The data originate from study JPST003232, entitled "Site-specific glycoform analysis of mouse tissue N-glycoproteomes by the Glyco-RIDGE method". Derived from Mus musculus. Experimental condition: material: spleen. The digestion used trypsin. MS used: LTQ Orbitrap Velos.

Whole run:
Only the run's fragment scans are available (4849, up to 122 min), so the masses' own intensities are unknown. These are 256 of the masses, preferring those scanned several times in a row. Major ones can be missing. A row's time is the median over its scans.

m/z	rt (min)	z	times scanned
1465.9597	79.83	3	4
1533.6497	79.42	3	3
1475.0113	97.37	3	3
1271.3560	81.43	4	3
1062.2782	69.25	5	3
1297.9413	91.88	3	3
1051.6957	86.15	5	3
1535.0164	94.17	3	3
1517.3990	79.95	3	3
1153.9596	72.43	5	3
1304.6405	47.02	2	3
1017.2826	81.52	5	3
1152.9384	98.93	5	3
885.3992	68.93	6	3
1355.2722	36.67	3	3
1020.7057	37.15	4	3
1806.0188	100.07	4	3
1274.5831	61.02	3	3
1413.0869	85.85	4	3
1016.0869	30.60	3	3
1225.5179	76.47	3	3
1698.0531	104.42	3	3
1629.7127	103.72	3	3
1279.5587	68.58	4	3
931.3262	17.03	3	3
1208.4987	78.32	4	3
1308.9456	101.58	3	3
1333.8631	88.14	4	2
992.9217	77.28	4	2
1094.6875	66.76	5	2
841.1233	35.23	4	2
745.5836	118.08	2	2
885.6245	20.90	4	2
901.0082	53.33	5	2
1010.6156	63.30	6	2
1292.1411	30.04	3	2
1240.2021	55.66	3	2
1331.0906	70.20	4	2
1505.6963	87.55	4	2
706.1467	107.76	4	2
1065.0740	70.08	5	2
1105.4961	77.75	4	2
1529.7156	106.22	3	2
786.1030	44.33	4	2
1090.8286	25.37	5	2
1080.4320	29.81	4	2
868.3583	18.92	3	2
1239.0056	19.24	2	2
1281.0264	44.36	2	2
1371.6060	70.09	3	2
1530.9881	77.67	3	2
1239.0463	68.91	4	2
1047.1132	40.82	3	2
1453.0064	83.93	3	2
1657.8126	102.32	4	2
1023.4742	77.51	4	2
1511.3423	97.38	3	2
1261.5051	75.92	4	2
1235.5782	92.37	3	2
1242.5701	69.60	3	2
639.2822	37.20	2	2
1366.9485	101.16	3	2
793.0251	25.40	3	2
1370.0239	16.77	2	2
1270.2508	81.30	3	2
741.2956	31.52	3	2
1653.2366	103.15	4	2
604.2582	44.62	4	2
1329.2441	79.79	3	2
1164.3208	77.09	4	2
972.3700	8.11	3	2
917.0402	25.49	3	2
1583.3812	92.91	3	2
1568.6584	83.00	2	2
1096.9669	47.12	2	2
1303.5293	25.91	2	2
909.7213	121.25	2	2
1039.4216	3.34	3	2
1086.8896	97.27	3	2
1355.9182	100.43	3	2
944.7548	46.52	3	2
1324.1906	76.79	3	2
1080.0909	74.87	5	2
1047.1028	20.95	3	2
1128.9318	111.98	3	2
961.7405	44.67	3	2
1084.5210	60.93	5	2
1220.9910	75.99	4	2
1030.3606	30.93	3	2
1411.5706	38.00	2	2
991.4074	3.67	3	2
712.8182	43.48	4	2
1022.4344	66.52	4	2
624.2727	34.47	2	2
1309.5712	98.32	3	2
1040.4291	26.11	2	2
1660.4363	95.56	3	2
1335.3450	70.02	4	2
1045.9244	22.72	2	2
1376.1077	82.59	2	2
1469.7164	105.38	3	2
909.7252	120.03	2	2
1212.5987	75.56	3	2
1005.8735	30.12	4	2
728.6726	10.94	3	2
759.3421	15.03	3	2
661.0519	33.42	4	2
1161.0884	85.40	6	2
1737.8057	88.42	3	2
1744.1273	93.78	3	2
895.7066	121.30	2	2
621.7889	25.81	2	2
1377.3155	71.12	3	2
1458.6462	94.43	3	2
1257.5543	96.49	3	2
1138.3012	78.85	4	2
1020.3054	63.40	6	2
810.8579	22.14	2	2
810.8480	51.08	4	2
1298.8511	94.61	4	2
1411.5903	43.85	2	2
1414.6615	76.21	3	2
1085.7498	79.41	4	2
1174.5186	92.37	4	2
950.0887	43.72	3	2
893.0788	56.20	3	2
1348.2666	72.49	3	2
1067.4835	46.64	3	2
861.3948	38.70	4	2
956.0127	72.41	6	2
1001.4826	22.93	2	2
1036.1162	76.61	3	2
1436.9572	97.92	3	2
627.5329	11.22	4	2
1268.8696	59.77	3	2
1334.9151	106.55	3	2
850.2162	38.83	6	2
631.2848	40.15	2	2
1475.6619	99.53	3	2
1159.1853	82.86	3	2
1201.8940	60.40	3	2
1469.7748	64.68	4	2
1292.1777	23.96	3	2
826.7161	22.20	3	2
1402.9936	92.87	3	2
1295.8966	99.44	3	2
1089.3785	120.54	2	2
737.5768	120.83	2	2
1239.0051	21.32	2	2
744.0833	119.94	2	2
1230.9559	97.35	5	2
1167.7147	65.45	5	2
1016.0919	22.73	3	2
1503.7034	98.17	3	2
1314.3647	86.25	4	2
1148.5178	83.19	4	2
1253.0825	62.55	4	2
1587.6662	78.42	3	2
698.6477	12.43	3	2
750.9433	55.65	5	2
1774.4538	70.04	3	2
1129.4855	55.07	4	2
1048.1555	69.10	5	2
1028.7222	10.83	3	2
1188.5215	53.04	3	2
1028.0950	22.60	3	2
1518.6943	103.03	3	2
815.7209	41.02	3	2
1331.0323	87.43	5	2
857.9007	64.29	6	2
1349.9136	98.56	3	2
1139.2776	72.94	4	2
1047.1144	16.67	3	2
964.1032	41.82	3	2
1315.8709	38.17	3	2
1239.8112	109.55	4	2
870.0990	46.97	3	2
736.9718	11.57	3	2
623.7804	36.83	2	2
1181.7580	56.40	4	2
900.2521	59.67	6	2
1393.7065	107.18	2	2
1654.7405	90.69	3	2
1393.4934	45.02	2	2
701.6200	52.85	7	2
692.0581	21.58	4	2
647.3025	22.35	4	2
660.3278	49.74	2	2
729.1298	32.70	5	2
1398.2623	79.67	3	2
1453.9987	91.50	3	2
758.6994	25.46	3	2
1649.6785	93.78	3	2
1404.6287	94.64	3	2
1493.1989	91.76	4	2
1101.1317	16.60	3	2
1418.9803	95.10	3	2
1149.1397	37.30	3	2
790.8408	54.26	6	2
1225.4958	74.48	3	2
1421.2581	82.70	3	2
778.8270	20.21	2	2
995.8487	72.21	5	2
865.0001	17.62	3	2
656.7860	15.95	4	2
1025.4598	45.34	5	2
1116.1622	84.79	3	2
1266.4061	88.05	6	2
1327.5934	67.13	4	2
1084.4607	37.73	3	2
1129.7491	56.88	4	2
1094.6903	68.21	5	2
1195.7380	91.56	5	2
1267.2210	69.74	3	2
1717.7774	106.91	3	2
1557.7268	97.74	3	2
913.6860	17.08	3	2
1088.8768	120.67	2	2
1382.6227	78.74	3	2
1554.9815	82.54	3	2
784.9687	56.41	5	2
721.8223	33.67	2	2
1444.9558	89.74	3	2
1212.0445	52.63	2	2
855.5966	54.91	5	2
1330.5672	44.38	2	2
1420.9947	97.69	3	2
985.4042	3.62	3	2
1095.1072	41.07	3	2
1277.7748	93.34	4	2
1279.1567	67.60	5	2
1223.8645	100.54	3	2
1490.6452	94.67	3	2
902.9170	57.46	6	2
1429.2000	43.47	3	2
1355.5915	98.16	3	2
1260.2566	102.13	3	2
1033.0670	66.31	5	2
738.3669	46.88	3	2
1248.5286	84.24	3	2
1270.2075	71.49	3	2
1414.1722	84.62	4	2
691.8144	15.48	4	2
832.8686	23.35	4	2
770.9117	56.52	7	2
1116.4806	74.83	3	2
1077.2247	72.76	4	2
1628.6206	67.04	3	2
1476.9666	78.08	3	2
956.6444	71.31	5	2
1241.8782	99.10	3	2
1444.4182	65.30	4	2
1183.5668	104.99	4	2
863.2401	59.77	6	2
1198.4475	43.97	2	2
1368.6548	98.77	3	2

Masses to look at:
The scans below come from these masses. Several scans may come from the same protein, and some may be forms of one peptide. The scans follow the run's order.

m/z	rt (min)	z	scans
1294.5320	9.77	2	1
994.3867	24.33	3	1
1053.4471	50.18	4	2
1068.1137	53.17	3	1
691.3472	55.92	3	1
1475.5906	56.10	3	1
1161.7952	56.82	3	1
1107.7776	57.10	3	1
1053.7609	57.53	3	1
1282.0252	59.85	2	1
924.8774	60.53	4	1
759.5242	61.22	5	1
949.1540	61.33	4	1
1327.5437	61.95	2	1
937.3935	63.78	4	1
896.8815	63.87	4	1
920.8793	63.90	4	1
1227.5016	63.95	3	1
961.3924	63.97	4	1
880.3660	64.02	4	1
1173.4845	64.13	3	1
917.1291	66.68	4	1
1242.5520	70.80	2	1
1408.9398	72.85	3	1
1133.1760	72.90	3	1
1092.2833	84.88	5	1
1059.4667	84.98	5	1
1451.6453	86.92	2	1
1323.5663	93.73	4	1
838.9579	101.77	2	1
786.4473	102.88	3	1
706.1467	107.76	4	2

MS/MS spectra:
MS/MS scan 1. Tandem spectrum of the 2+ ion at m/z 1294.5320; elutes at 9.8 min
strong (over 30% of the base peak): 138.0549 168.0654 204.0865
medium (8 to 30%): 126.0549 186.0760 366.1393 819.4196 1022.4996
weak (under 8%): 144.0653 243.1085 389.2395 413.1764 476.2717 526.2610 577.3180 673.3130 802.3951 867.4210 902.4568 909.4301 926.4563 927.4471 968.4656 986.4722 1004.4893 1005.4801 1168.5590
Candidate peptides:
#1 N[Glycan:HexNAc4Hex5Fuc1]QTSLEK (strong, 90%)
Source protein: Golgi membrane protein 1 (Golm1, Q91XA2)
Ion assignments: ox HexNAc fragment = 138.0549 | ox HexNAc fragment = 144.0653 | ox HexNAc-2H2O = 168.0654 | ox HexNAc-H2O = 186.0760 | ox HexNAc = 204.0865 | b2 = 243.1085 | ox HexHexNAc = 366.1393 | y3 = 389.2395 | b4-H2O = 413.1764 | y4 = 476.2717 | b5-H2O = 526.2610 | y5 = 577.3180 | b6 = 673.3130 | Y0 = 819.4196 | Y1 = 1022.4996 | Y1+Fuc = 1168.5590

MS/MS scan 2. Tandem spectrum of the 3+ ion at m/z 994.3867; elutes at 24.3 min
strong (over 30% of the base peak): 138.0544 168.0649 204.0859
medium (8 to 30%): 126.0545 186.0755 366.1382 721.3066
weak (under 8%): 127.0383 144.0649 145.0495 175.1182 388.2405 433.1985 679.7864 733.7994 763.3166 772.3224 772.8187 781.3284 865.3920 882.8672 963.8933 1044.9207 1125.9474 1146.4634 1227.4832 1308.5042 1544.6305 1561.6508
Candidate peptides:
#1 N[Glycan:HexNAc4Hex5]YTDC[Carbamidomethyl]TSEGRR (strong, 90%)
Source protein: Fibronectin (Fn1, P11276)
Ion assignments: ox HexNAc fragment = 138.0544 | ox HexNAc fragment = 144.0649 | ox HexNAc-2H2O = 168.0649 | y1 = 175.1182 | ox HexNAc-H2O = 186.0755 | ox HexNAc = 204.0859 | ox HexHexNAc = 366.1382 | y3 = 388.2405 | y7^2 = 433.1985 | Y0^2 = 679.7864 | Y1^2 = 781.3284 | y7 = 865.3920 | Y2^2 = 882.8672 | Y3^2 = 963.8933 | Y4^2 = 1044.9207 | Y5^2 = 1125.9474 | y10-NH3 = 1227.4832 | Y1 = 1561.6508

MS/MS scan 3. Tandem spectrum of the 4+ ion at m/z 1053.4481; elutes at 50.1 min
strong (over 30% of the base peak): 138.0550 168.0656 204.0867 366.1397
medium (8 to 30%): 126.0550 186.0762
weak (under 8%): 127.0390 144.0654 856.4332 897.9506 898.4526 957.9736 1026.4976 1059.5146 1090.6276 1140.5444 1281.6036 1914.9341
Candidate peptides: none found

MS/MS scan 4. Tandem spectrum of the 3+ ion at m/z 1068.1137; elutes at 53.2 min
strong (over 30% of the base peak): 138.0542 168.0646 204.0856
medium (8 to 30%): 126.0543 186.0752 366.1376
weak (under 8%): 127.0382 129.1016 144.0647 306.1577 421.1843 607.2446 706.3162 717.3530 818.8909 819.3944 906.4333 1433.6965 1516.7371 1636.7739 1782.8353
Candidate peptides:
#1 KVDN[Glycan:HexNAc4Hex5Fuc1]ASLVADDMR (strong, 90%)
Source protein: Multimerin-1 (Mmrn1, B2RPV6)
Ion assignments: ox HexNAc fragment = 138.0542 | ox HexNAc fragment = 144.0647 | ox HexNAc-2H2O = 168.0646 | ox HexNAc-H2O = 186.0752 | ox HexNAc = 204.0856 | y2 = 306.1577 | ox HexHexNAc = 366.1376 | y3 = 421.1843 | y5 = 607.2446 | y6 = 706.3162 | Y0^2 = 717.3530 | Y1^2 = 818.8909 | y7 = 819.3944 | y8 = 906.4333 | Y0 = 1433.6965 | Y1 = 1636.7739 | Y1+Fuc = 1782.8353

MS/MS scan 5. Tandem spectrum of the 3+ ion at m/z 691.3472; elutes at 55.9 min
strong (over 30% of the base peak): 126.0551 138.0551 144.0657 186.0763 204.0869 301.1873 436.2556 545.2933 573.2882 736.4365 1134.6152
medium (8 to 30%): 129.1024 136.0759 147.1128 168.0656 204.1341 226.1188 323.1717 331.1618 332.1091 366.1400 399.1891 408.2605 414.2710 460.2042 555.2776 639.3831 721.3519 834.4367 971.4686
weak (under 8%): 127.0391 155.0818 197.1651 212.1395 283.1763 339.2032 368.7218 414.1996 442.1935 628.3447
Candidate peptides: not identified

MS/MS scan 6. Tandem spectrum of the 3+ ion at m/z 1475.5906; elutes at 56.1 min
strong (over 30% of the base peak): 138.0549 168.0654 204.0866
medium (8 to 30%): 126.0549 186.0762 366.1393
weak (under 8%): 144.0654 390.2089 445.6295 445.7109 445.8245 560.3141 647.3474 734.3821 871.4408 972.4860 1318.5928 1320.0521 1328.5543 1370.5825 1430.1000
Candidate peptides:
#1 TSIC[Carbamidomethyl]DSDANC[Carbamidomethyl]TLGSSDTHSSGIGTGR with an N-glycan of about 1769 Da, composition not settled (strong, 90%)
Source protein: P2X purinoceptor 4 (P2rx4, Q9JJX6)
Ion assignments: ox HexNAc fragment = 138.0549 | ox HexNAc fragment = 144.0654 | ox HexNAc-2H2O = 168.0654 | ox HexNAc-H2O = 186.0762 | ox HexNAc = 204.0866 | ox HexHexNAc = 366.1393 | y4 = 390.2089 | y6 = 560.3141 | y7 = 647.3474 | y8 = 734.3821 | y9 = 871.4408 | y10 = 972.4860 | y14 = 1318.5928 | Y0^2 = 1328.5543 | Y1^2 = 1430.1000

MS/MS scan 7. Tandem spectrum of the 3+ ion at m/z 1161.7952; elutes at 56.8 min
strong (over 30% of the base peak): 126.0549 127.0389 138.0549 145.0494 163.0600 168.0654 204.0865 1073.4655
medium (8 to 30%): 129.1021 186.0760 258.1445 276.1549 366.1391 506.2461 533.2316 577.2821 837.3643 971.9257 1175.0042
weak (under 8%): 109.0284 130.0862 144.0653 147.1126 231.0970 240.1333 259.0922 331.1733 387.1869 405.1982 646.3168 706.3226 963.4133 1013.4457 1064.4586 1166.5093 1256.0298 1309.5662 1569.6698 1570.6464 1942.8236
Candidate peptides:
#1 SSRSDIN[Glycan:HexNAc2Hex7]C[Carbamidomethyl]SVMEATEEK (strong, 90%)
Source protein: Dipeptidyl peptidase 1 (Ctsc, P97821)
Ion assignments: y1-H2O = 129.1021 | y1-NH3 = 130.0862 | ox HexNAc fragment = 138.0549 | ox HexNAc fragment = 144.0653 | y1 = 147.1126 | ox HexNAc-2H2O = 168.0654 | ox HexNAc-H2O = 186.0760 | ox HexNAc = 204.0865 | int(TE) = 231.0970 | y2-H2O = 258.1445 | int(EE) = 259.0922 | y2 = 276.1549 | b3 = 331.1733 | ox HexHexNAc = 366.1391 | y3-H2O = 387.1869 | y3 = 405.1982 | y4 = 506.2461 | b5 = 533.2316 | y5 = 577.2821 | b6 = 646.3168 | y6 = 706.3226 | y7 = 837.3643 | Y0^2 = 971.9257 | Y1^2 = 1073.4655 | Y2^2 = 1175.0042 | Y3^2 = 1256.0298

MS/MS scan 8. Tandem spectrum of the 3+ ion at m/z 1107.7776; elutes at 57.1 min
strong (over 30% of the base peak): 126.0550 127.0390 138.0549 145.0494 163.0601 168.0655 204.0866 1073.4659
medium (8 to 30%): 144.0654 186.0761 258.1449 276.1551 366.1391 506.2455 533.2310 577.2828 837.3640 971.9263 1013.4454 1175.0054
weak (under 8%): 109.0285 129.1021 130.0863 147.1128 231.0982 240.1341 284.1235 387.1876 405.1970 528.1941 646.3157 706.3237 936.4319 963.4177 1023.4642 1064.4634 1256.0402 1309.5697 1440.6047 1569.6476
Candidate peptides:
#1 SSRSDIN[Glycan:HexNAc2Hex6]C[Carbamidomethyl]SVMEATEEK (strong, 90%)
Source protein: Dipeptidyl peptidase 1 (Ctsc, P97821)
Ion assignments: y1-H2O = 129.1021 | y1-NH3 = 130.0863 | ox HexNAc fragment = 138.0549 | ox HexNAc fragment = 144.0654 | y1 = 147.1128 | ox HexNAc-2H2O = 168.0655 | ox HexNAc-H2O = 186.0761 | ox HexNAc = 204.0866 | int(TE) = 231.0982 | y2-H2O = 258.1449 | y2 = 276.1551 | ox HexHexNAc = 366.1391 | y3-H2O = 387.1876 | y3 = 405.1970 | y4 = 506.2455 | ox Hex2HexNAc = 528.1941 | b5 = 533.2310 | y5 = 577.2828 | b6 = 646.3157 | y6 = 706.3237 | y7 = 837.3640 | y8 = 936.4319 | Y0^2 = 971.9263 | y9 = 1023.4642 | Y1^2 = 1073.4659 | Y2^2 = 1175.0054 | Y3^2 = 1256.0402

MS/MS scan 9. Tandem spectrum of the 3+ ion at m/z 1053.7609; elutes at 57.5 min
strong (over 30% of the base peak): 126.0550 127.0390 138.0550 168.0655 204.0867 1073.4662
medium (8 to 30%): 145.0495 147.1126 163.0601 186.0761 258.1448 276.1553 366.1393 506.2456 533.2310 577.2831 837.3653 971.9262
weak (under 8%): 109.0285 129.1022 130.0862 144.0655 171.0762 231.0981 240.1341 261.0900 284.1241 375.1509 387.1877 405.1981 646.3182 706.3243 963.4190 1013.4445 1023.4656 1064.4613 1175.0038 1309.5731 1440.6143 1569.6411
Candidate peptides:
#1 SSRSDIN[Glycan:HexNAc2Hex5]C[Carbamidomethyl]SVMEATEEK (strong, 90%)
Source protein: Dipeptidyl peptidase 1 (Ctsc, P97821)
Ion assignments: y1-H2O = 129.1022 | y1-NH3 = 130.0862 | ox HexNAc fragment = 138.0550 | ox HexNAc fragment = 144.0655 | y1 = 147.1126 | ox HexNAc-2H2O = 168.0655 | ox HexNAc-H2O = 186.0761 | ox HexNAc = 204.0867 | int(TE) = 231.0981 | y2-H2O = 258.1448 | int(ME) = 261.0900 | y2 = 276.1553 | ox HexHexNAc = 366.1393 | y3-H2O = 387.1877 | y3 = 405.1981 | y4 = 506.2456 | b5 = 533.2310 | y5 = 577.2831 | b6 = 646.3182 | y6 = 706.3243 | y7 = 837.3653 | Y0^2 = 971.9262 | y9 = 1023.4656 | Y1^2 = 1073.4662 | Y2^2 = 1175.0038

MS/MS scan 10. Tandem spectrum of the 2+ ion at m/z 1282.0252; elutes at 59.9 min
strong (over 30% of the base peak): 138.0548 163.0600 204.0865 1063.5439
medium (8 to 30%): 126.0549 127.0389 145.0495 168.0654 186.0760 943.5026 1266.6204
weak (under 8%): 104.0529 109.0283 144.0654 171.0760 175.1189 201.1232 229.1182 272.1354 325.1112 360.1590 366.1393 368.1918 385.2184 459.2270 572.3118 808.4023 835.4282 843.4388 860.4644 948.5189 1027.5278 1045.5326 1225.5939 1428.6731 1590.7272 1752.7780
Candidate peptides:
#1 DLMVIN[Glycan:HexNAc2Hex8]R (strong, 90%)
Source protein: Lipid scramblase CLPTM1L (Clptm1l, Q8BXA5)
Ion assignments: imm M = 104.0529 | ox HexNAc fragment = 138.0548 | ox HexNAc fragment = 144.0654 | ox HexNAc-2H2O = 168.0654 | y1 = 175.1189 | ox HexNAc-H2O = 186.0760 | a2 = 201.1232 | ox HexNAc = 204.0865 | b2 = 229.1182 | y2-NH3 = 272.1354 | b3 = 360.1590 | ox HexHexNAc = 366.1393 | y3-NH3 = 385.2184 | b4 = 459.2270 | b5 = 572.3118 | Y0 = 860.4644 | Y1 = 1063.5439 | Y2 = 1266.6204 | Y3 = 1428.6731 | Y4 = 1590.7272 | Y5 = 1752.7780

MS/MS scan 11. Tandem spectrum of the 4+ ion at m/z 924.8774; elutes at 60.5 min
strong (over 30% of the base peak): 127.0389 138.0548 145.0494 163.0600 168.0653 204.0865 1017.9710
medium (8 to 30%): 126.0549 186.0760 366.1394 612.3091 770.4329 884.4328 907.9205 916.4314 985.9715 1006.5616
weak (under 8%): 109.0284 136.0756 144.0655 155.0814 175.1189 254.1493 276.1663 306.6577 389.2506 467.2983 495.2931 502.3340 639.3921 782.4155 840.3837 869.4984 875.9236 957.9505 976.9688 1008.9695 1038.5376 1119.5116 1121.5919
Candidate peptides:
#1 YGN[Glycan:HexNAc2Hex9]M[Oxidation]TQDHVMHLLTR (strong, 90%)
Source protein: H-2 class II histocompatibility antigen gamma chain (Cd74, P04441)
Ion assignments: imm Y = 136.0756 | ox HexNAc fragment = 138.0548 | ox HexNAc fragment = 144.0655 | ox HexNAc-2H2O = 168.0653 | y1 = 175.1189 | ox HexNAc-H2O = 186.0760 | ox HexNAc = 204.0865 | y2 = 276.1663 | ox HexHexNAc = 366.1394 | y3 = 389.2506 | y4 = 502.3340 | y5 = 639.3921 | y6 = 770.4329 | y7 = 869.4984 | Y0^2 = 916.4314 | y8 = 1006.5616 | Y1^2 = 1017.9710 | Y2^2 = 1119.5116 | y9 = 1121.5919

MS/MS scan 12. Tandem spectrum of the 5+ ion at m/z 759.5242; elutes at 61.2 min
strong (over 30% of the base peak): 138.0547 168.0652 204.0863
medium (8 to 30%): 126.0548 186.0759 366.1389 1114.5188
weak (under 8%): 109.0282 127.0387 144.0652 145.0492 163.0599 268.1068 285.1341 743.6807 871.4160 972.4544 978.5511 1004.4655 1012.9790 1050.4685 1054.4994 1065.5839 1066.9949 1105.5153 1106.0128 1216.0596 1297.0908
Candidate peptides:
#1 FHC[Carbamidomethyl]YTNHSGALTWFRK plus an N-glycan near 1769 Da; its composition is open (strong, 90%)
Source protein: B-cell antigen receptor complex-associated protein beta chain (Cd79b, P15530)
Ion assignments: ox HexNAc fragment = 138.0547 | ox HexNAc fragment = 144.0652 | ox HexNAc-2H2O = 168.0652 | ox HexNAc-H2O = 186.0759 | ox HexNAc = 204.0863 | b2 = 285.1341 | ox HexHexNAc = 366.1389 | y8 = 978.5511 | Y0^2 = 1012.9790 | y9 = 1065.5839 | Y1^2 = 1114.5188 | Y2^2 = 1216.0596 | Y3^2 = 1297.0908

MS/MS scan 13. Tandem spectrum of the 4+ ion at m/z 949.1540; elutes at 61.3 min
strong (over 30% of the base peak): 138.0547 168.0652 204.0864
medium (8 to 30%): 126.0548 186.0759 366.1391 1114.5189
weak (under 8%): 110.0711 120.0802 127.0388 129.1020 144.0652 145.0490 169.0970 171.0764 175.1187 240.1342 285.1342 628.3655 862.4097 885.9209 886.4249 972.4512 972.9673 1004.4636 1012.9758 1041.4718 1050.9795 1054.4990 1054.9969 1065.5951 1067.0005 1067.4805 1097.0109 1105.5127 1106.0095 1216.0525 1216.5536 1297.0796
Candidate peptides: none found

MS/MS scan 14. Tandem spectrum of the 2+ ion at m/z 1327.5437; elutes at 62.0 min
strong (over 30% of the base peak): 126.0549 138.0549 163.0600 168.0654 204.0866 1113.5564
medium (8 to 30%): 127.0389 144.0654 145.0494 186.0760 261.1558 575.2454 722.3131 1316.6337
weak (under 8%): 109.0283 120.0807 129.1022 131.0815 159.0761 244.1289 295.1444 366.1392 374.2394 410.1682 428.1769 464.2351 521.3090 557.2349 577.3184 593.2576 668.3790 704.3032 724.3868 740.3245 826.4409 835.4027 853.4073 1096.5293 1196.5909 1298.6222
Candidate peptides:
#1 SAEGTFFIN[Glycan:HexNAc2Hex7]K (strong, 90%)
Source protein: Beta-hexosaminidase subunit alpha (Hexa, P29416)
Ion assignments: imm F = 120.0807 | y1-H2O = 129.1022 | a2 = 131.0815 | ox HexNAc fragment = 138.0549 | ox HexNAc fragment = 144.0654 | b2 = 159.0761 | ox HexNAc-2H2O = 168.0654 | ox HexNAc-H2O = 186.0760 | ox HexNAc = 204.0866 | y2-NH3 = 244.1289 | y2 = 261.1558 | int(FF) = 295.1444 | ox HexHexNAc = 366.1392 | y3 = 374.2394 | b5-H2O = 428.1769 | y4 = 521.3090 | b6-H2O = 575.2454 | b6 = 593.2576 | y5 = 668.3790 | b7-H2O = 722.3131 | b7 = 740.3245 | y7 = 826.4409 | b8-H2O = 835.4027 | b8 = 853.4073 | Y0 = 1113.5564 | Y1 = 1316.6337

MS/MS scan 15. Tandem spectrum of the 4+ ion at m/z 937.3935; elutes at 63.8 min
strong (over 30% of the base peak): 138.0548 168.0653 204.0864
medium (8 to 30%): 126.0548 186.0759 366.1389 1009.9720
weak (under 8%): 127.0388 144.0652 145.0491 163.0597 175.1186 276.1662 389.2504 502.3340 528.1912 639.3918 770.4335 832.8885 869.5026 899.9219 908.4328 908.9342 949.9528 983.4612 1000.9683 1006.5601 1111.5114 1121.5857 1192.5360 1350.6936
Candidate peptides:
#1 YGNMTQDHVMHLLTR carrying about 1931 Da of N-glycan of unsettled composition (strong, 90%)
Source protein: H-2 class II histocompatibility antigen gamma chain (Cd74, P04441)
Ion assignments: ox HexNAc fragment = 138.0548 | ox HexNAc fragment = 144.0652 | ox HexNAc-2H2O = 168.0653 | y1 = 175.1186 | ox HexNAc-H2O = 186.0759 | ox HexNAc = 204.0864 | y2 = 276.1662 | ox HexHexNAc = 366.1389 | y3 = 389.2504 | y4 = 502.3340 | ox Hex2HexNAc = 528.1912 | y5 = 639.3918 | y6 = 770.4335 | y7 = 869.5026 | Y0^2 = 908.4328 | Y0^2 13C = 908.9342 | y8 = 1006.5601 | Y1^2 = 1009.9720 | Y2^2 = 1111.5114 | y9 = 1121.5857 | Y3^2 = 1192.5360 | y11 = 1350.6936

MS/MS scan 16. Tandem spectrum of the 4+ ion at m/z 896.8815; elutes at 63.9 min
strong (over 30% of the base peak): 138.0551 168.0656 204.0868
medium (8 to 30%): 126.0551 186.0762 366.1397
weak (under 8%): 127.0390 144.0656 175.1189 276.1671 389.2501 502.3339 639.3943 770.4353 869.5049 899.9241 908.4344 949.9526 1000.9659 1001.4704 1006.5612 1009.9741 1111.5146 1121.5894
Candidate peptides:
#1 YGNMTQDHVMHLLTR with an N-glycan of about 1769 Da, composition not settled (strong, 90%)
Source protein: H-2 class II histocompatibility antigen gamma chain (Cd74, P04441)
Ion assignments: ox HexNAc fragment = 138.0551 | ox HexNAc fragment = 144.0656 | ox HexNAc-2H2O = 168.0656 | y1 = 175.1189 | ox HexNAc-H2O = 186.0762 | ox HexNAc = 204.0868 | y2 = 276.1671 | ox HexHexNAc = 366.1397 | y3 = 389.2501 | y4 = 502.3339 | y5 = 639.3943 | y6 = 770.4353 | y7 = 869.5049 | Y0^2 = 908.4344 | y8 = 1006.5612 | Y1^2 = 1009.9741 | Y2^2 = 1111.5146 | y9 = 1121.5894

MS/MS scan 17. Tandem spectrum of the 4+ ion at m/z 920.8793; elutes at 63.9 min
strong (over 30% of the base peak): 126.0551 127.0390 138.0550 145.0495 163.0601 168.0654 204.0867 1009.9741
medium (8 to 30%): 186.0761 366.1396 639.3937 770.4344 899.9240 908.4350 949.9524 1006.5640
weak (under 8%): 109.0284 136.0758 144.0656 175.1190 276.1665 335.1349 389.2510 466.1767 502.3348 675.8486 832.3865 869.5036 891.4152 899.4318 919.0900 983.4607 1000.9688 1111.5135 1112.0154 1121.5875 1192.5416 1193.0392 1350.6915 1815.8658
Candidate peptides:
#1 YGN[Glycan:HexNAc2Hex9]MTQDHVMHLLTR (strong, 90%)
Source protein: H-2 class II histocompatibility antigen gamma chain (Cd74, P04441)
Ion assignments: imm Y = 136.0758 | ox HexNAc fragment = 138.0550 | ox HexNAc fragment = 144.0656 | ox HexNAc-2H2O = 168.0654 | y1 = 175.1190 | ox HexNAc-H2O = 186.0761 | ox HexNAc = 204.0867 | y2 = 276.1665 | b3 = 335.1349 | ox HexHexNAc = 366.1396 | y3 = 389.2510 | b4 = 466.1767 | y4 = 502.3348 | y5 = 639.3937 | y11^2 = 675.8486 | y6 = 770.4344 | y7 = 869.5036 | Y0^2 = 908.4350 | y8 = 1006.5640 | Y1^2 = 1009.9741 | Y2^2 = 1111.5135 | Y2^2 13C = 1112.0154 | y9 = 1121.5875 | Y3^2 = 1192.5416 | Y3^2 13C = 1193.0392 | y11 = 1350.6915 | Y0 = 1815.8658

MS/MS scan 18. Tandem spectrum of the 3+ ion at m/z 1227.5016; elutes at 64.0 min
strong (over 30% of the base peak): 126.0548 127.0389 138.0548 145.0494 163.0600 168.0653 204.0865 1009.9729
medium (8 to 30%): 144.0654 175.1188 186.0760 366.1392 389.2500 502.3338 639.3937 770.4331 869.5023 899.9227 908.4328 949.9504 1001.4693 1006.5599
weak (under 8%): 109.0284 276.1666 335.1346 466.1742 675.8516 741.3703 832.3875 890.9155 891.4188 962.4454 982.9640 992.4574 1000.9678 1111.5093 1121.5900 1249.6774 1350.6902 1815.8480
Candidate peptides:
#1 YGN[Glycan:HexNAc2Hex9]MTQDHVMHLLTR (strong, 90%)
Source protein: H-2 class II histocompatibility antigen gamma chain (Cd74, P04441)
Ion assignments: ox HexNAc fragment = 138.0548 | ox HexNAc fragment = 144.0654 | ox HexNAc-2H2O = 168.0653 | y1 = 175.1188 | ox HexNAc-H2O = 186.0760 | ox HexNAc = 204.0865 | y2 = 276.1666 | b3 = 335.1346 | ox HexHexNAc = 366.1392 | y3 = 389.2500 | b4 = 466.1742 | y4 = 502.3338 | y5 = 639.3937 | y11^2 = 675.8516 | y12^2 = 741.3703 | y6 = 770.4331 | y7 = 869.5023 | Y0^2 = 908.4328 | y8 = 1006.5599 | Y1^2 = 1009.9729 | Y2^2 = 1111.5093 | y9 = 1121.5900 | y11 = 1350.6902 | Y0 = 1815.8480

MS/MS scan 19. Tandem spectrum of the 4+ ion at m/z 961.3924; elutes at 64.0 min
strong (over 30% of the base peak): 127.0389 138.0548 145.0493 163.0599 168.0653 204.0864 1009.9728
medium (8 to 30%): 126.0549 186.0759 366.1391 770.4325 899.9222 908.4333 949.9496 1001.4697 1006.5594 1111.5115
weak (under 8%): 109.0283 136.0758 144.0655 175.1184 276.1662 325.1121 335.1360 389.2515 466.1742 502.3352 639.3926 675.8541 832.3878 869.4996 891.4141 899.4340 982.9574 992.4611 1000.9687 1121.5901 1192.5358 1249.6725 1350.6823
Candidate peptides:
#1 YGN[Glycan:HexNAc2Hex10]MTQDHVMHLLTR (strong, 90%)
Source protein: H-2 class II histocompatibility antigen gamma chain (Cd74, P04441)
Ion assignments: imm Y = 136.0758 | ox HexNAc fragment = 138.0548 | ox HexNAc fragment = 144.0655 | ox HexNAc-2H2O = 168.0653 | y1 = 175.1184 | ox HexNAc-H2O = 186.0759 | ox HexNAc = 204.0864 | y2 = 276.1662 | b3 = 335.1360 | ox HexHexNAc = 366.1391 | y3 = 389.2515 | b4 = 466.1742 | y4 = 502.3352 | y5 = 639.3926 | y11^2 = 675.8541 | y6 = 770.4325 | y7 = 869.4996 | Y0^2 = 908.4333 | y8 = 1006.5594 | Y1^2 = 1009.9728 | Y2^2 = 1111.5115 | y9 = 1121.5901 | Y3^2 = 1192.5358 | y11 = 1350.6823

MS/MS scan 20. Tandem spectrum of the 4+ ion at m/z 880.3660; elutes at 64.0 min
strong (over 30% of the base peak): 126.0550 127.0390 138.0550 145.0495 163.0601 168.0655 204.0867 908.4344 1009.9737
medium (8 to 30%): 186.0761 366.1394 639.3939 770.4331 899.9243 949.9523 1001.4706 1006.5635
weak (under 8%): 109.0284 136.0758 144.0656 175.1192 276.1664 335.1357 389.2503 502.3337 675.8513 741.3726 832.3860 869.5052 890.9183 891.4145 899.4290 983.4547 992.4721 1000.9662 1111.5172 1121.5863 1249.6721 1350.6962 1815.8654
Candidate peptides:
#1 YGN[Glycan:HexNAc2Hex8]MTQDHVMHLLTR (strong, 90%)
Source protein: H-2 class II histocompatibility antigen gamma chain (Cd74, P04441)
Ion assignments: imm Y = 136.0758 | ox HexNAc fragment = 138.0550 | ox HexNAc fragment = 144.0656 | ox HexNAc-2H2O = 168.0655 | y1 = 175.1192 | ox HexNAc-H2O = 186.0761 | ox HexNAc = 204.0867 | y2 = 276.1664 | b3 = 335.1357 | ox HexHexNAc = 366.1394 | y3 = 389.2503 | y4 = 502.3337 | y5 = 639.3939 | y11^2 = 675.8513 | y12^2 = 741.3726 | y6 = 770.4331 | y7 = 869.5052 | Y0^2 = 908.4344 | y8 = 1006.5635 | Y1^2 = 1009.9737 | Y2^2 = 1111.5172 | y9 = 1121.5863 | y11 = 1350.6962 | Y0 = 1815.8654

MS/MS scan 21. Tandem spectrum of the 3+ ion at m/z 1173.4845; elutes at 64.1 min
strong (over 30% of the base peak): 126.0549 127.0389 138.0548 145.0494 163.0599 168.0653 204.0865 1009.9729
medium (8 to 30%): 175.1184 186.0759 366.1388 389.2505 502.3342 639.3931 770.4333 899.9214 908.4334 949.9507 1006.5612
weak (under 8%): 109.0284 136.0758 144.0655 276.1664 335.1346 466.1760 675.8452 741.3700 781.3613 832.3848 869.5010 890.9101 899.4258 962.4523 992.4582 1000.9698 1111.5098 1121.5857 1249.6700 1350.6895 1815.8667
Candidate peptides:
#1 YGN[Glycan:HexNAc2Hex8]MTQDHVMHLLTR (strong, 90%)
Source protein: H-2 class II histocompatibility antigen gamma chain (Cd74, P04441)
Ion assignments: imm Y = 136.0758 | ox HexNAc fragment = 138.0548 | ox HexNAc fragment = 144.0655 | ox HexNAc-2H2O = 168.0653 | y1 = 175.1184 | ox HexNAc-H2O = 186.0759 | ox HexNAc = 204.0865 | y2 = 276.1664 | b3 = 335.1346 | ox HexHexNAc = 366.1388 | y3 = 389.2505 | b4 = 466.1760 | y4 = 502.3342 | y5 = 639.3931 | y11^2 = 675.8452 | y12^2 = 741.3700 | y6 = 770.4333 | y7 = 869.5010 | Y0^2 = 908.4334 | y8 = 1006.5612 | Y1^2 = 1009.9729 | Y2^2 = 1111.5098 | y9 = 1121.5857 | y11 = 1350.6895 | Y0 = 1815.8667

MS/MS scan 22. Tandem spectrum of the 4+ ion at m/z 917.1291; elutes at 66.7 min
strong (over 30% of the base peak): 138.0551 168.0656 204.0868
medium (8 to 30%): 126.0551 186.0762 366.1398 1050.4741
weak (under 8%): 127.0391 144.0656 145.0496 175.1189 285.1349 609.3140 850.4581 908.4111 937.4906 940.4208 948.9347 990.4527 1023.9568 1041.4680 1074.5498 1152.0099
Candidate peptides:
#1 FHC[Carbamidomethyl]YTNHSGALTWFR carrying about 1769 Da of N-glycan of unsettled composition (strong, 90%)
Source protein: B-cell antigen receptor complex-associated protein beta chain (Cd79b, P15530)
Ion assignments: ox HexNAc fragment = 138.0551 | ox HexNAc fragment = 144.0656 | ox HexNAc-2H2O = 168.0656 | y1 = 175.1189 | ox HexNAc-H2O = 186.0762 | ox HexNAc = 204.0868 | b2 = 285.1349 | ox HexHexNAc = 366.1398 | y4 = 609.3140 | y7 = 850.4581 | y8 = 937.4906 | Y0^2 = 948.9347 | Y1^2 = 1050.4741 | y9 = 1074.5498 | Y2^2 = 1152.0099

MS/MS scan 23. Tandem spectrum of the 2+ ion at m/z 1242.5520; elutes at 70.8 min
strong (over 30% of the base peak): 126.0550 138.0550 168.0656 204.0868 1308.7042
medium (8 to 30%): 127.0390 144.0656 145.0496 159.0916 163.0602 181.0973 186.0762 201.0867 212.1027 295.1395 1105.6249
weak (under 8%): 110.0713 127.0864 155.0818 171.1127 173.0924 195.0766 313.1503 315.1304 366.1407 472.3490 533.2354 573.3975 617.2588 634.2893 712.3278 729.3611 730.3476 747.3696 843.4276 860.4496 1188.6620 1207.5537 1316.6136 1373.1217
Candidate peptides:
#1 AAEN[Glycan:HexNAc2Hex6]FTLLVK (strong, 90%)
Source protein: P2X purinoceptor 4 (P2rx4, Q9JJX6)
Ion assignments: ox HexNAc fragment = 138.0550 | ox HexNAc fragment = 144.0656 | ox HexNAc-2H2O = 168.0656 | int(AE-CO) = 173.0924 | ox HexNAc-H2O = 186.0762 | int(AE) = 201.0867 | ox HexNAc = 204.0868 | int(AEN) = 315.1304 | ox HexHexNAc = 366.1407 | y4 = 472.3490 | b5 = 533.2354 | y5 = 573.3975 | b6-NH3 = 617.2588 | b6 = 634.2893 | b7-H2O = 729.3611 | b7-NH3 = 730.3476 | b7 = 747.3696 | b8-NH3 = 843.4276 | b8 = 860.4496 | Y0 = 1105.6249 | Y1 = 1308.7042

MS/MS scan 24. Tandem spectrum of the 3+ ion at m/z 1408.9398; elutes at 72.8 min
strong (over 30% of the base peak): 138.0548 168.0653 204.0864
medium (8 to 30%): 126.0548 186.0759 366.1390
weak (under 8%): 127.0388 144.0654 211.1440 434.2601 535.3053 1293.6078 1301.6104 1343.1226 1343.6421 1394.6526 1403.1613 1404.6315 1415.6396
Candidate peptides: no confident match

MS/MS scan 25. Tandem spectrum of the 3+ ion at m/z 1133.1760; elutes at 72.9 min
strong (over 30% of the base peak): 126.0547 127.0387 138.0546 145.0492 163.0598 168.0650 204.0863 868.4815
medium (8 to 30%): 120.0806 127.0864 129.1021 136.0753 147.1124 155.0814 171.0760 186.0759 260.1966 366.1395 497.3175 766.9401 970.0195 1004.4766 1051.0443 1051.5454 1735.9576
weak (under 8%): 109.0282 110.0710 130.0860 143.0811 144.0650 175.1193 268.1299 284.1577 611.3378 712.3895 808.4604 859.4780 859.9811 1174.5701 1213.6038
Candidate peptides:
#1 RNILPN[Glycan:HexNAc2Hex9]ITTSYLK (strong, 90%)
Source protein: P2X purinoceptor 4 (P2rx4, Q9JJX6)
Ion assignments: y1-H2O = 129.1021 | y1-NH3 = 130.0860 | imm Y = 136.0753 | ox HexNAc fragment = 138.0546 | ox HexNAc fragment = 144.0650 | y1 = 147.1124 | ox HexNAc-2H2O = 168.0650 | ox HexNAc-H2O = 186.0759 | ox HexNAc = 204.0863 | y2 = 260.1966 | ox HexHexNAc = 366.1395 | b4 = 497.3175 | y5 = 611.3378 | y6 = 712.3895 | Y0^2 = 766.9401 | Y1^2 = 868.4815 | Y2^2 = 970.0195 | Y3^2 = 1051.0443 | Y3^2 13C = 1051.5454 | Y1 = 1735.9576

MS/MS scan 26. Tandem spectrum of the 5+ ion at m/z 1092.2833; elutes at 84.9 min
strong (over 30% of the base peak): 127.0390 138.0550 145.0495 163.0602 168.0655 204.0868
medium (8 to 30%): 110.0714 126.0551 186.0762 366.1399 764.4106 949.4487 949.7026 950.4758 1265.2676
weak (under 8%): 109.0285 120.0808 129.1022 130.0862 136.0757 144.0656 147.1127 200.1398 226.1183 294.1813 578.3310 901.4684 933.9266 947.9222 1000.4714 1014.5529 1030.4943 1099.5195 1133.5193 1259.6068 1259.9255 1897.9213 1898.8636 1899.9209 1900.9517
Candidate peptides: no peptide assigned

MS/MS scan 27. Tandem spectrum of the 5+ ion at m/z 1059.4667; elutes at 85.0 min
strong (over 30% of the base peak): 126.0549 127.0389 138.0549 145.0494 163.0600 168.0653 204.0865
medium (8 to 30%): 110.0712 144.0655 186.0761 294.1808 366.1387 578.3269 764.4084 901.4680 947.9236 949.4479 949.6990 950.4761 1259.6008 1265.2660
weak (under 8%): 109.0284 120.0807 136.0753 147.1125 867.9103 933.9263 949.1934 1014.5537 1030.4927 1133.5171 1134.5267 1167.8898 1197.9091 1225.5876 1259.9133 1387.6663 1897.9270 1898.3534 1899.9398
Candidate peptides: unassigned

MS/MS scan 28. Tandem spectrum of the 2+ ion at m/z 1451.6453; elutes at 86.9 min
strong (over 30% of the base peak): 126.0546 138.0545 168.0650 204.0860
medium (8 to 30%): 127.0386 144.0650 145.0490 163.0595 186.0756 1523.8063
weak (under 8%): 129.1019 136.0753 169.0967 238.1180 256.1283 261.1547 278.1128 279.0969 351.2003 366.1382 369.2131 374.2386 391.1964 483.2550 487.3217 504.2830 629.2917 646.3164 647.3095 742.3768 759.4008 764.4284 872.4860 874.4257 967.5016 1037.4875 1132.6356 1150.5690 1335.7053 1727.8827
Candidate peptides: none found

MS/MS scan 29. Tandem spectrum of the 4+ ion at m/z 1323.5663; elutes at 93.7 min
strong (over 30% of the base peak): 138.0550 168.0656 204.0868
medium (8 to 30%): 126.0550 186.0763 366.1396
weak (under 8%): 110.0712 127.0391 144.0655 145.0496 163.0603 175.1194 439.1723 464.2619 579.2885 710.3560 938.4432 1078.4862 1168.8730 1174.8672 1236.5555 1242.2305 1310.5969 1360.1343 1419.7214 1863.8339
Candidate peptides: no confident match

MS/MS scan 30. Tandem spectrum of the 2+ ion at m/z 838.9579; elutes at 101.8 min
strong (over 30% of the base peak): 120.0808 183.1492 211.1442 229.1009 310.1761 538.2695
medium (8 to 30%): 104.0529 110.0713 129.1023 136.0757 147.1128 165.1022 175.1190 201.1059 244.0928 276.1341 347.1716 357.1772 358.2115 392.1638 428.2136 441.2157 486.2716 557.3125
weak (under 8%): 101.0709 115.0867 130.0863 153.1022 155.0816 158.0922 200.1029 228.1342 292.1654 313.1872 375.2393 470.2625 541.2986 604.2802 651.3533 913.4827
Candidate peptides:
#1 PIFQALNELIPMYK (very strong, 99%)
Source protein: Endoplasmic reticulum aminopeptidase 1 (Erap1, Q9EQH2)
Ion assignments: imm Q = 101.0709 | imm M = 104.0529 | imm F = 120.0808 | y1-H2O = 129.1023 | y1-NH3 = 130.0863 | imm Y = 136.0757 | y1 = 147.1128 | a2 = 183.1492 | int(QA) = 200.1029 | int(PM-CO) = 201.1059 | b2 = 211.1442 | int(LN) = 228.1342 | int(PM) = 229.1009 | int(NE) = 244.0928 | int(FQ) = 276.1341 | y2-H2O = 292.1654 | y2 = 310.1761 | int(QAL) = 313.1872 | int(FQA) = 347.1716 | int(LNE) = 357.1772 | b3 = 358.2115 | int(PMY) = 392.1638 | int(ALNE) = 428.2136 | y3 = 441.2157 | int(LNEL) = 470.2625 | b4 = 486.2716 | y4 = 538.2695 | b5 = 557.3125 | y5 = 651.3533 | b8 = 913.4827

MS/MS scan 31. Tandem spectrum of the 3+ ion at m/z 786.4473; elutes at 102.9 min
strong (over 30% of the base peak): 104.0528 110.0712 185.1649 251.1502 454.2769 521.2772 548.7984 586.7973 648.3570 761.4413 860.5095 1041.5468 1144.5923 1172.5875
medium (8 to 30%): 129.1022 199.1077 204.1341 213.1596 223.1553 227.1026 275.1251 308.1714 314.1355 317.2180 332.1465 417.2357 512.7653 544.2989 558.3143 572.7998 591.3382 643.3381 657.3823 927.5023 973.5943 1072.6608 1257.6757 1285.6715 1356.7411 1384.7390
Candidate peptides:
#1 PENFRLLGNMIVIVLGHHLGK (very strong, 99%)
Source protein: Hemoglobin subunit beta-1 (Hbb-b1, P02088) (or a close relative)
Ion assignments: imm M = 104.0528 | imm H = 110.0712 | y1-H2O = 129.1022 | int(IV-CO) = 185.1649 | a2 = 199.1077 | y2 = 204.1341 | int(IV) = 213.1596 | int(HL-CO) = 223.1553 | b2 = 227.1026 | int(HL) = 251.1502 | int(HH) = 275.1251 | int(LGH) = 308.1714 | y3 = 317.2180 | int(GHH) = 332.1465 | y4 = 454.2769 | b9-NH3^2 = 512.7653 | b9^2 = 521.2772 | b10^2 = 586.7973 | y5 = 591.3382 | b11^2 = 643.3381 | y6 = 648.3570 | y7 = 761.4413 | y8 = 860.5095 | b8 = 927.5023 | y9 = 973.5943 | b9 = 1041.5468 | y10 = 1072.6608 | a10 = 1144.5923 | b10 = 1172.5875 | a11 = 1257.6757 | b11 = 1285.6715 | a12 = 1356.7411 | b12 = 1384.7390

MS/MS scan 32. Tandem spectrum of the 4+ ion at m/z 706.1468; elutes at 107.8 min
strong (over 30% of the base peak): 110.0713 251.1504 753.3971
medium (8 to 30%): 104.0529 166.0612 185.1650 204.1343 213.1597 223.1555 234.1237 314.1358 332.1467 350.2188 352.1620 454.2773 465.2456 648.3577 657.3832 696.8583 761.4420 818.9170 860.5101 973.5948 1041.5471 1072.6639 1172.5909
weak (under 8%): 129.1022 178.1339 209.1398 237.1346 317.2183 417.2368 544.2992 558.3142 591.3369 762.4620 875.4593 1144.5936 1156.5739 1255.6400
Compared with scan 31, this peptide measures about 464.24 Da heavier. Recurring here: scan 31's y3, y4, y5, y6, y7, y8, y9 and y10. Shifted by that mass, divided by the ion's charge: scan 31's b9^2 to 753.3971 (b13^2 here), b10^2 to 818.9170 (b14^2 here), b11^2 to 875.4593 (b15^2 here).
Candidate peptides:
#1 LHVDPENFRLLGNMIVIVLGHHLGK (very strong, 99%)
Source protein: Hemoglobin subunit beta-1 (Hbb-b1, P02088) (or a close relative)
Ion assignments: imm M = 104.0529 | imm H = 110.0713 | y1-H2O = 129.1022 | int(IV-CO) = 185.1650 | y2 = 204.1343 | int(HV-CO) = 209.1398 | int(IV) = 213.1597 | a2 = 223.1555 | int(HV) = 237.1346 | b2 = 251.1504 | y3 = 317.2183 | int(GHH) = 332.1467 | b3 = 350.2188 | int(HVD) = 352.1620 | y4 = 454.2773 | b4 = 465.2456 | y5 = 591.3369 | y6 = 648.3577 | b13^2 = 753.3971 | y7 = 761.4420 | b14^2 = 818.9170 | y8 = 860.5101 | b15^2 = 875.4593 | y9 = 973.5948 | y10 = 1072.6639

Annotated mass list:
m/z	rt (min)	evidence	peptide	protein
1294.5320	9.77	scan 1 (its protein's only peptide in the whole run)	N[Glycan:HexNAc4Hex5Fuc1]QTSLEK	Golm1 (rests on one peptide)
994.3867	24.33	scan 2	N[Glycan:HexNAc4Hex5]YTDC[Carbamidomethyl]TSEGRR	Fn1
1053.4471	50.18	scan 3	not assigned	-
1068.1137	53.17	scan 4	KVDN[Glycan:HexNAc4Hex5Fuc1]ASLVADDMR	Mmrn1
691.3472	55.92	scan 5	not assigned	-
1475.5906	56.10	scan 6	TSIC[Carbamidomethyl]DSDANC[Carbamidomethyl]TLGSSDTHSSGIGTGR plus an N-glycan near 1769 Da; its composition is open	P2rx4
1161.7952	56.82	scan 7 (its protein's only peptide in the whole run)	SSRSDIN[Glycan:HexNAc2Hex7]C[Carbamidomethyl]SVMEATEEK	Ctsc (rests on one peptide)
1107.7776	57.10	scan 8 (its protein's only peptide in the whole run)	SSRSDIN[Glycan:HexNAc2Hex6]C[Carbamidomethyl]SVMEATEEK	Ctsc (rests on one peptide)
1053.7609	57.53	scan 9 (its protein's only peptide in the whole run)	SSRSDIN[Glycan:HexNAc2Hex5]C[Carbamidomethyl]SVMEATEEK	Ctsc (rests on one peptide)
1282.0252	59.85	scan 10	DLMVIN[Glycan:HexNAc2Hex8]R	Clptm1l
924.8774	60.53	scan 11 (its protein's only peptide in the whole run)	YGN[Glycan:HexNAc2Hex9]M[Oxidation]TQDHVMHLLTR	Cd74 (rests on one peptide)
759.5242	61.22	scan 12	FHC[Carbamidomethyl]YTNHSGALTWFRK, glycosylated (about 1769 Da of glycan, composition uncertain)	Cd79b
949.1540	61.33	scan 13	not assigned	-
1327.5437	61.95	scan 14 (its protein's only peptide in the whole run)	SAEGTFFIN[Glycan:HexNAc2Hex7]K	Hexa (rests on one peptide)
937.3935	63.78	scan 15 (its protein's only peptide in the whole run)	YGNMTQDHVMHLLTR, glycosylated (about 1931 Da of glycan, composition uncertain)	Cd74 (rests on one peptide)
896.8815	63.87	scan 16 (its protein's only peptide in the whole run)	YGNMTQDHVMHLLTR plus an N-glycan near 1769 Da; its composition is open	Cd74 (rests on one peptide)
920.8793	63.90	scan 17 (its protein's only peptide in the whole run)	YGN[Glycan:HexNAc2Hex9]MTQDHVMHLLTR	Cd74 (rests on one peptide)
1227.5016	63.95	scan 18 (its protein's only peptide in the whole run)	YGN[Glycan:HexNAc2Hex9]MTQDHVMHLLTR	Cd74 (rests on one peptide)
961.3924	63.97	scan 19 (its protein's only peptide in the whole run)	YGN[Glycan:HexNAc2Hex10]MTQDHVMHLLTR	Cd74 (rests on one peptide)
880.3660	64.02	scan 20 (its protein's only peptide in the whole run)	YGN[Glycan:HexNAc2Hex8]MTQDHVMHLLTR	Cd74 (rests on one peptide)
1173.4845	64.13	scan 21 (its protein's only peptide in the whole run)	YGN[Glycan:HexNAc2Hex8]MTQDHVMHLLTR	Cd74 (rests on one peptide)
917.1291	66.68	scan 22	FHC[Carbamidomethyl]YTNHSGALTWFR carrying about 1769 Da of N-glycan of unsettled composition	Cd79b
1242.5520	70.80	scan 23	AAEN[Glycan:HexNAc2Hex6]FTLLVK	P2rx4
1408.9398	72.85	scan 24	not assigned	-
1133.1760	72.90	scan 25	RNILPN[Glycan:HexNAc2Hex9]ITTSYLK	P2rx4
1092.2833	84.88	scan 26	not assigned	-
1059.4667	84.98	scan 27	not assigned	-
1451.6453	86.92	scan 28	not assigned	-
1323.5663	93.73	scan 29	not assigned	-
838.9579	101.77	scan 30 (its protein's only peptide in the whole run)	PIFQALNELIPMYK	Erap1 (rests on one peptide)
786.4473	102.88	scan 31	PENFRLLGNMIVIVLGHHLGK	Hbb-b1 (or a close relative)
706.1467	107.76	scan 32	LHVDPENFRLLGNMIVIVLGHHLGK	Hbb-b1 (or a close relative)

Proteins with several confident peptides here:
- Scans 6, 23 and 25: 3 peptides of P2X purinoceptor 4 (P2rx4, Q9JJX6). These scans cover residues 123-148, 181-190 and 203-215 of its 388 residues.
- Scans 12 and 22: 2 peptides of B-cell antigen receptor complex-associated protein beta chain (Cd79b, P15530). These scans cover residues 63-78 of its 228 residues.
- Scans 31 and 32: 2 peptides of Hemoglobin subunit beta-1 (Hbb-b1, P02088). These scans cover residues 97-121 of its 147 residues.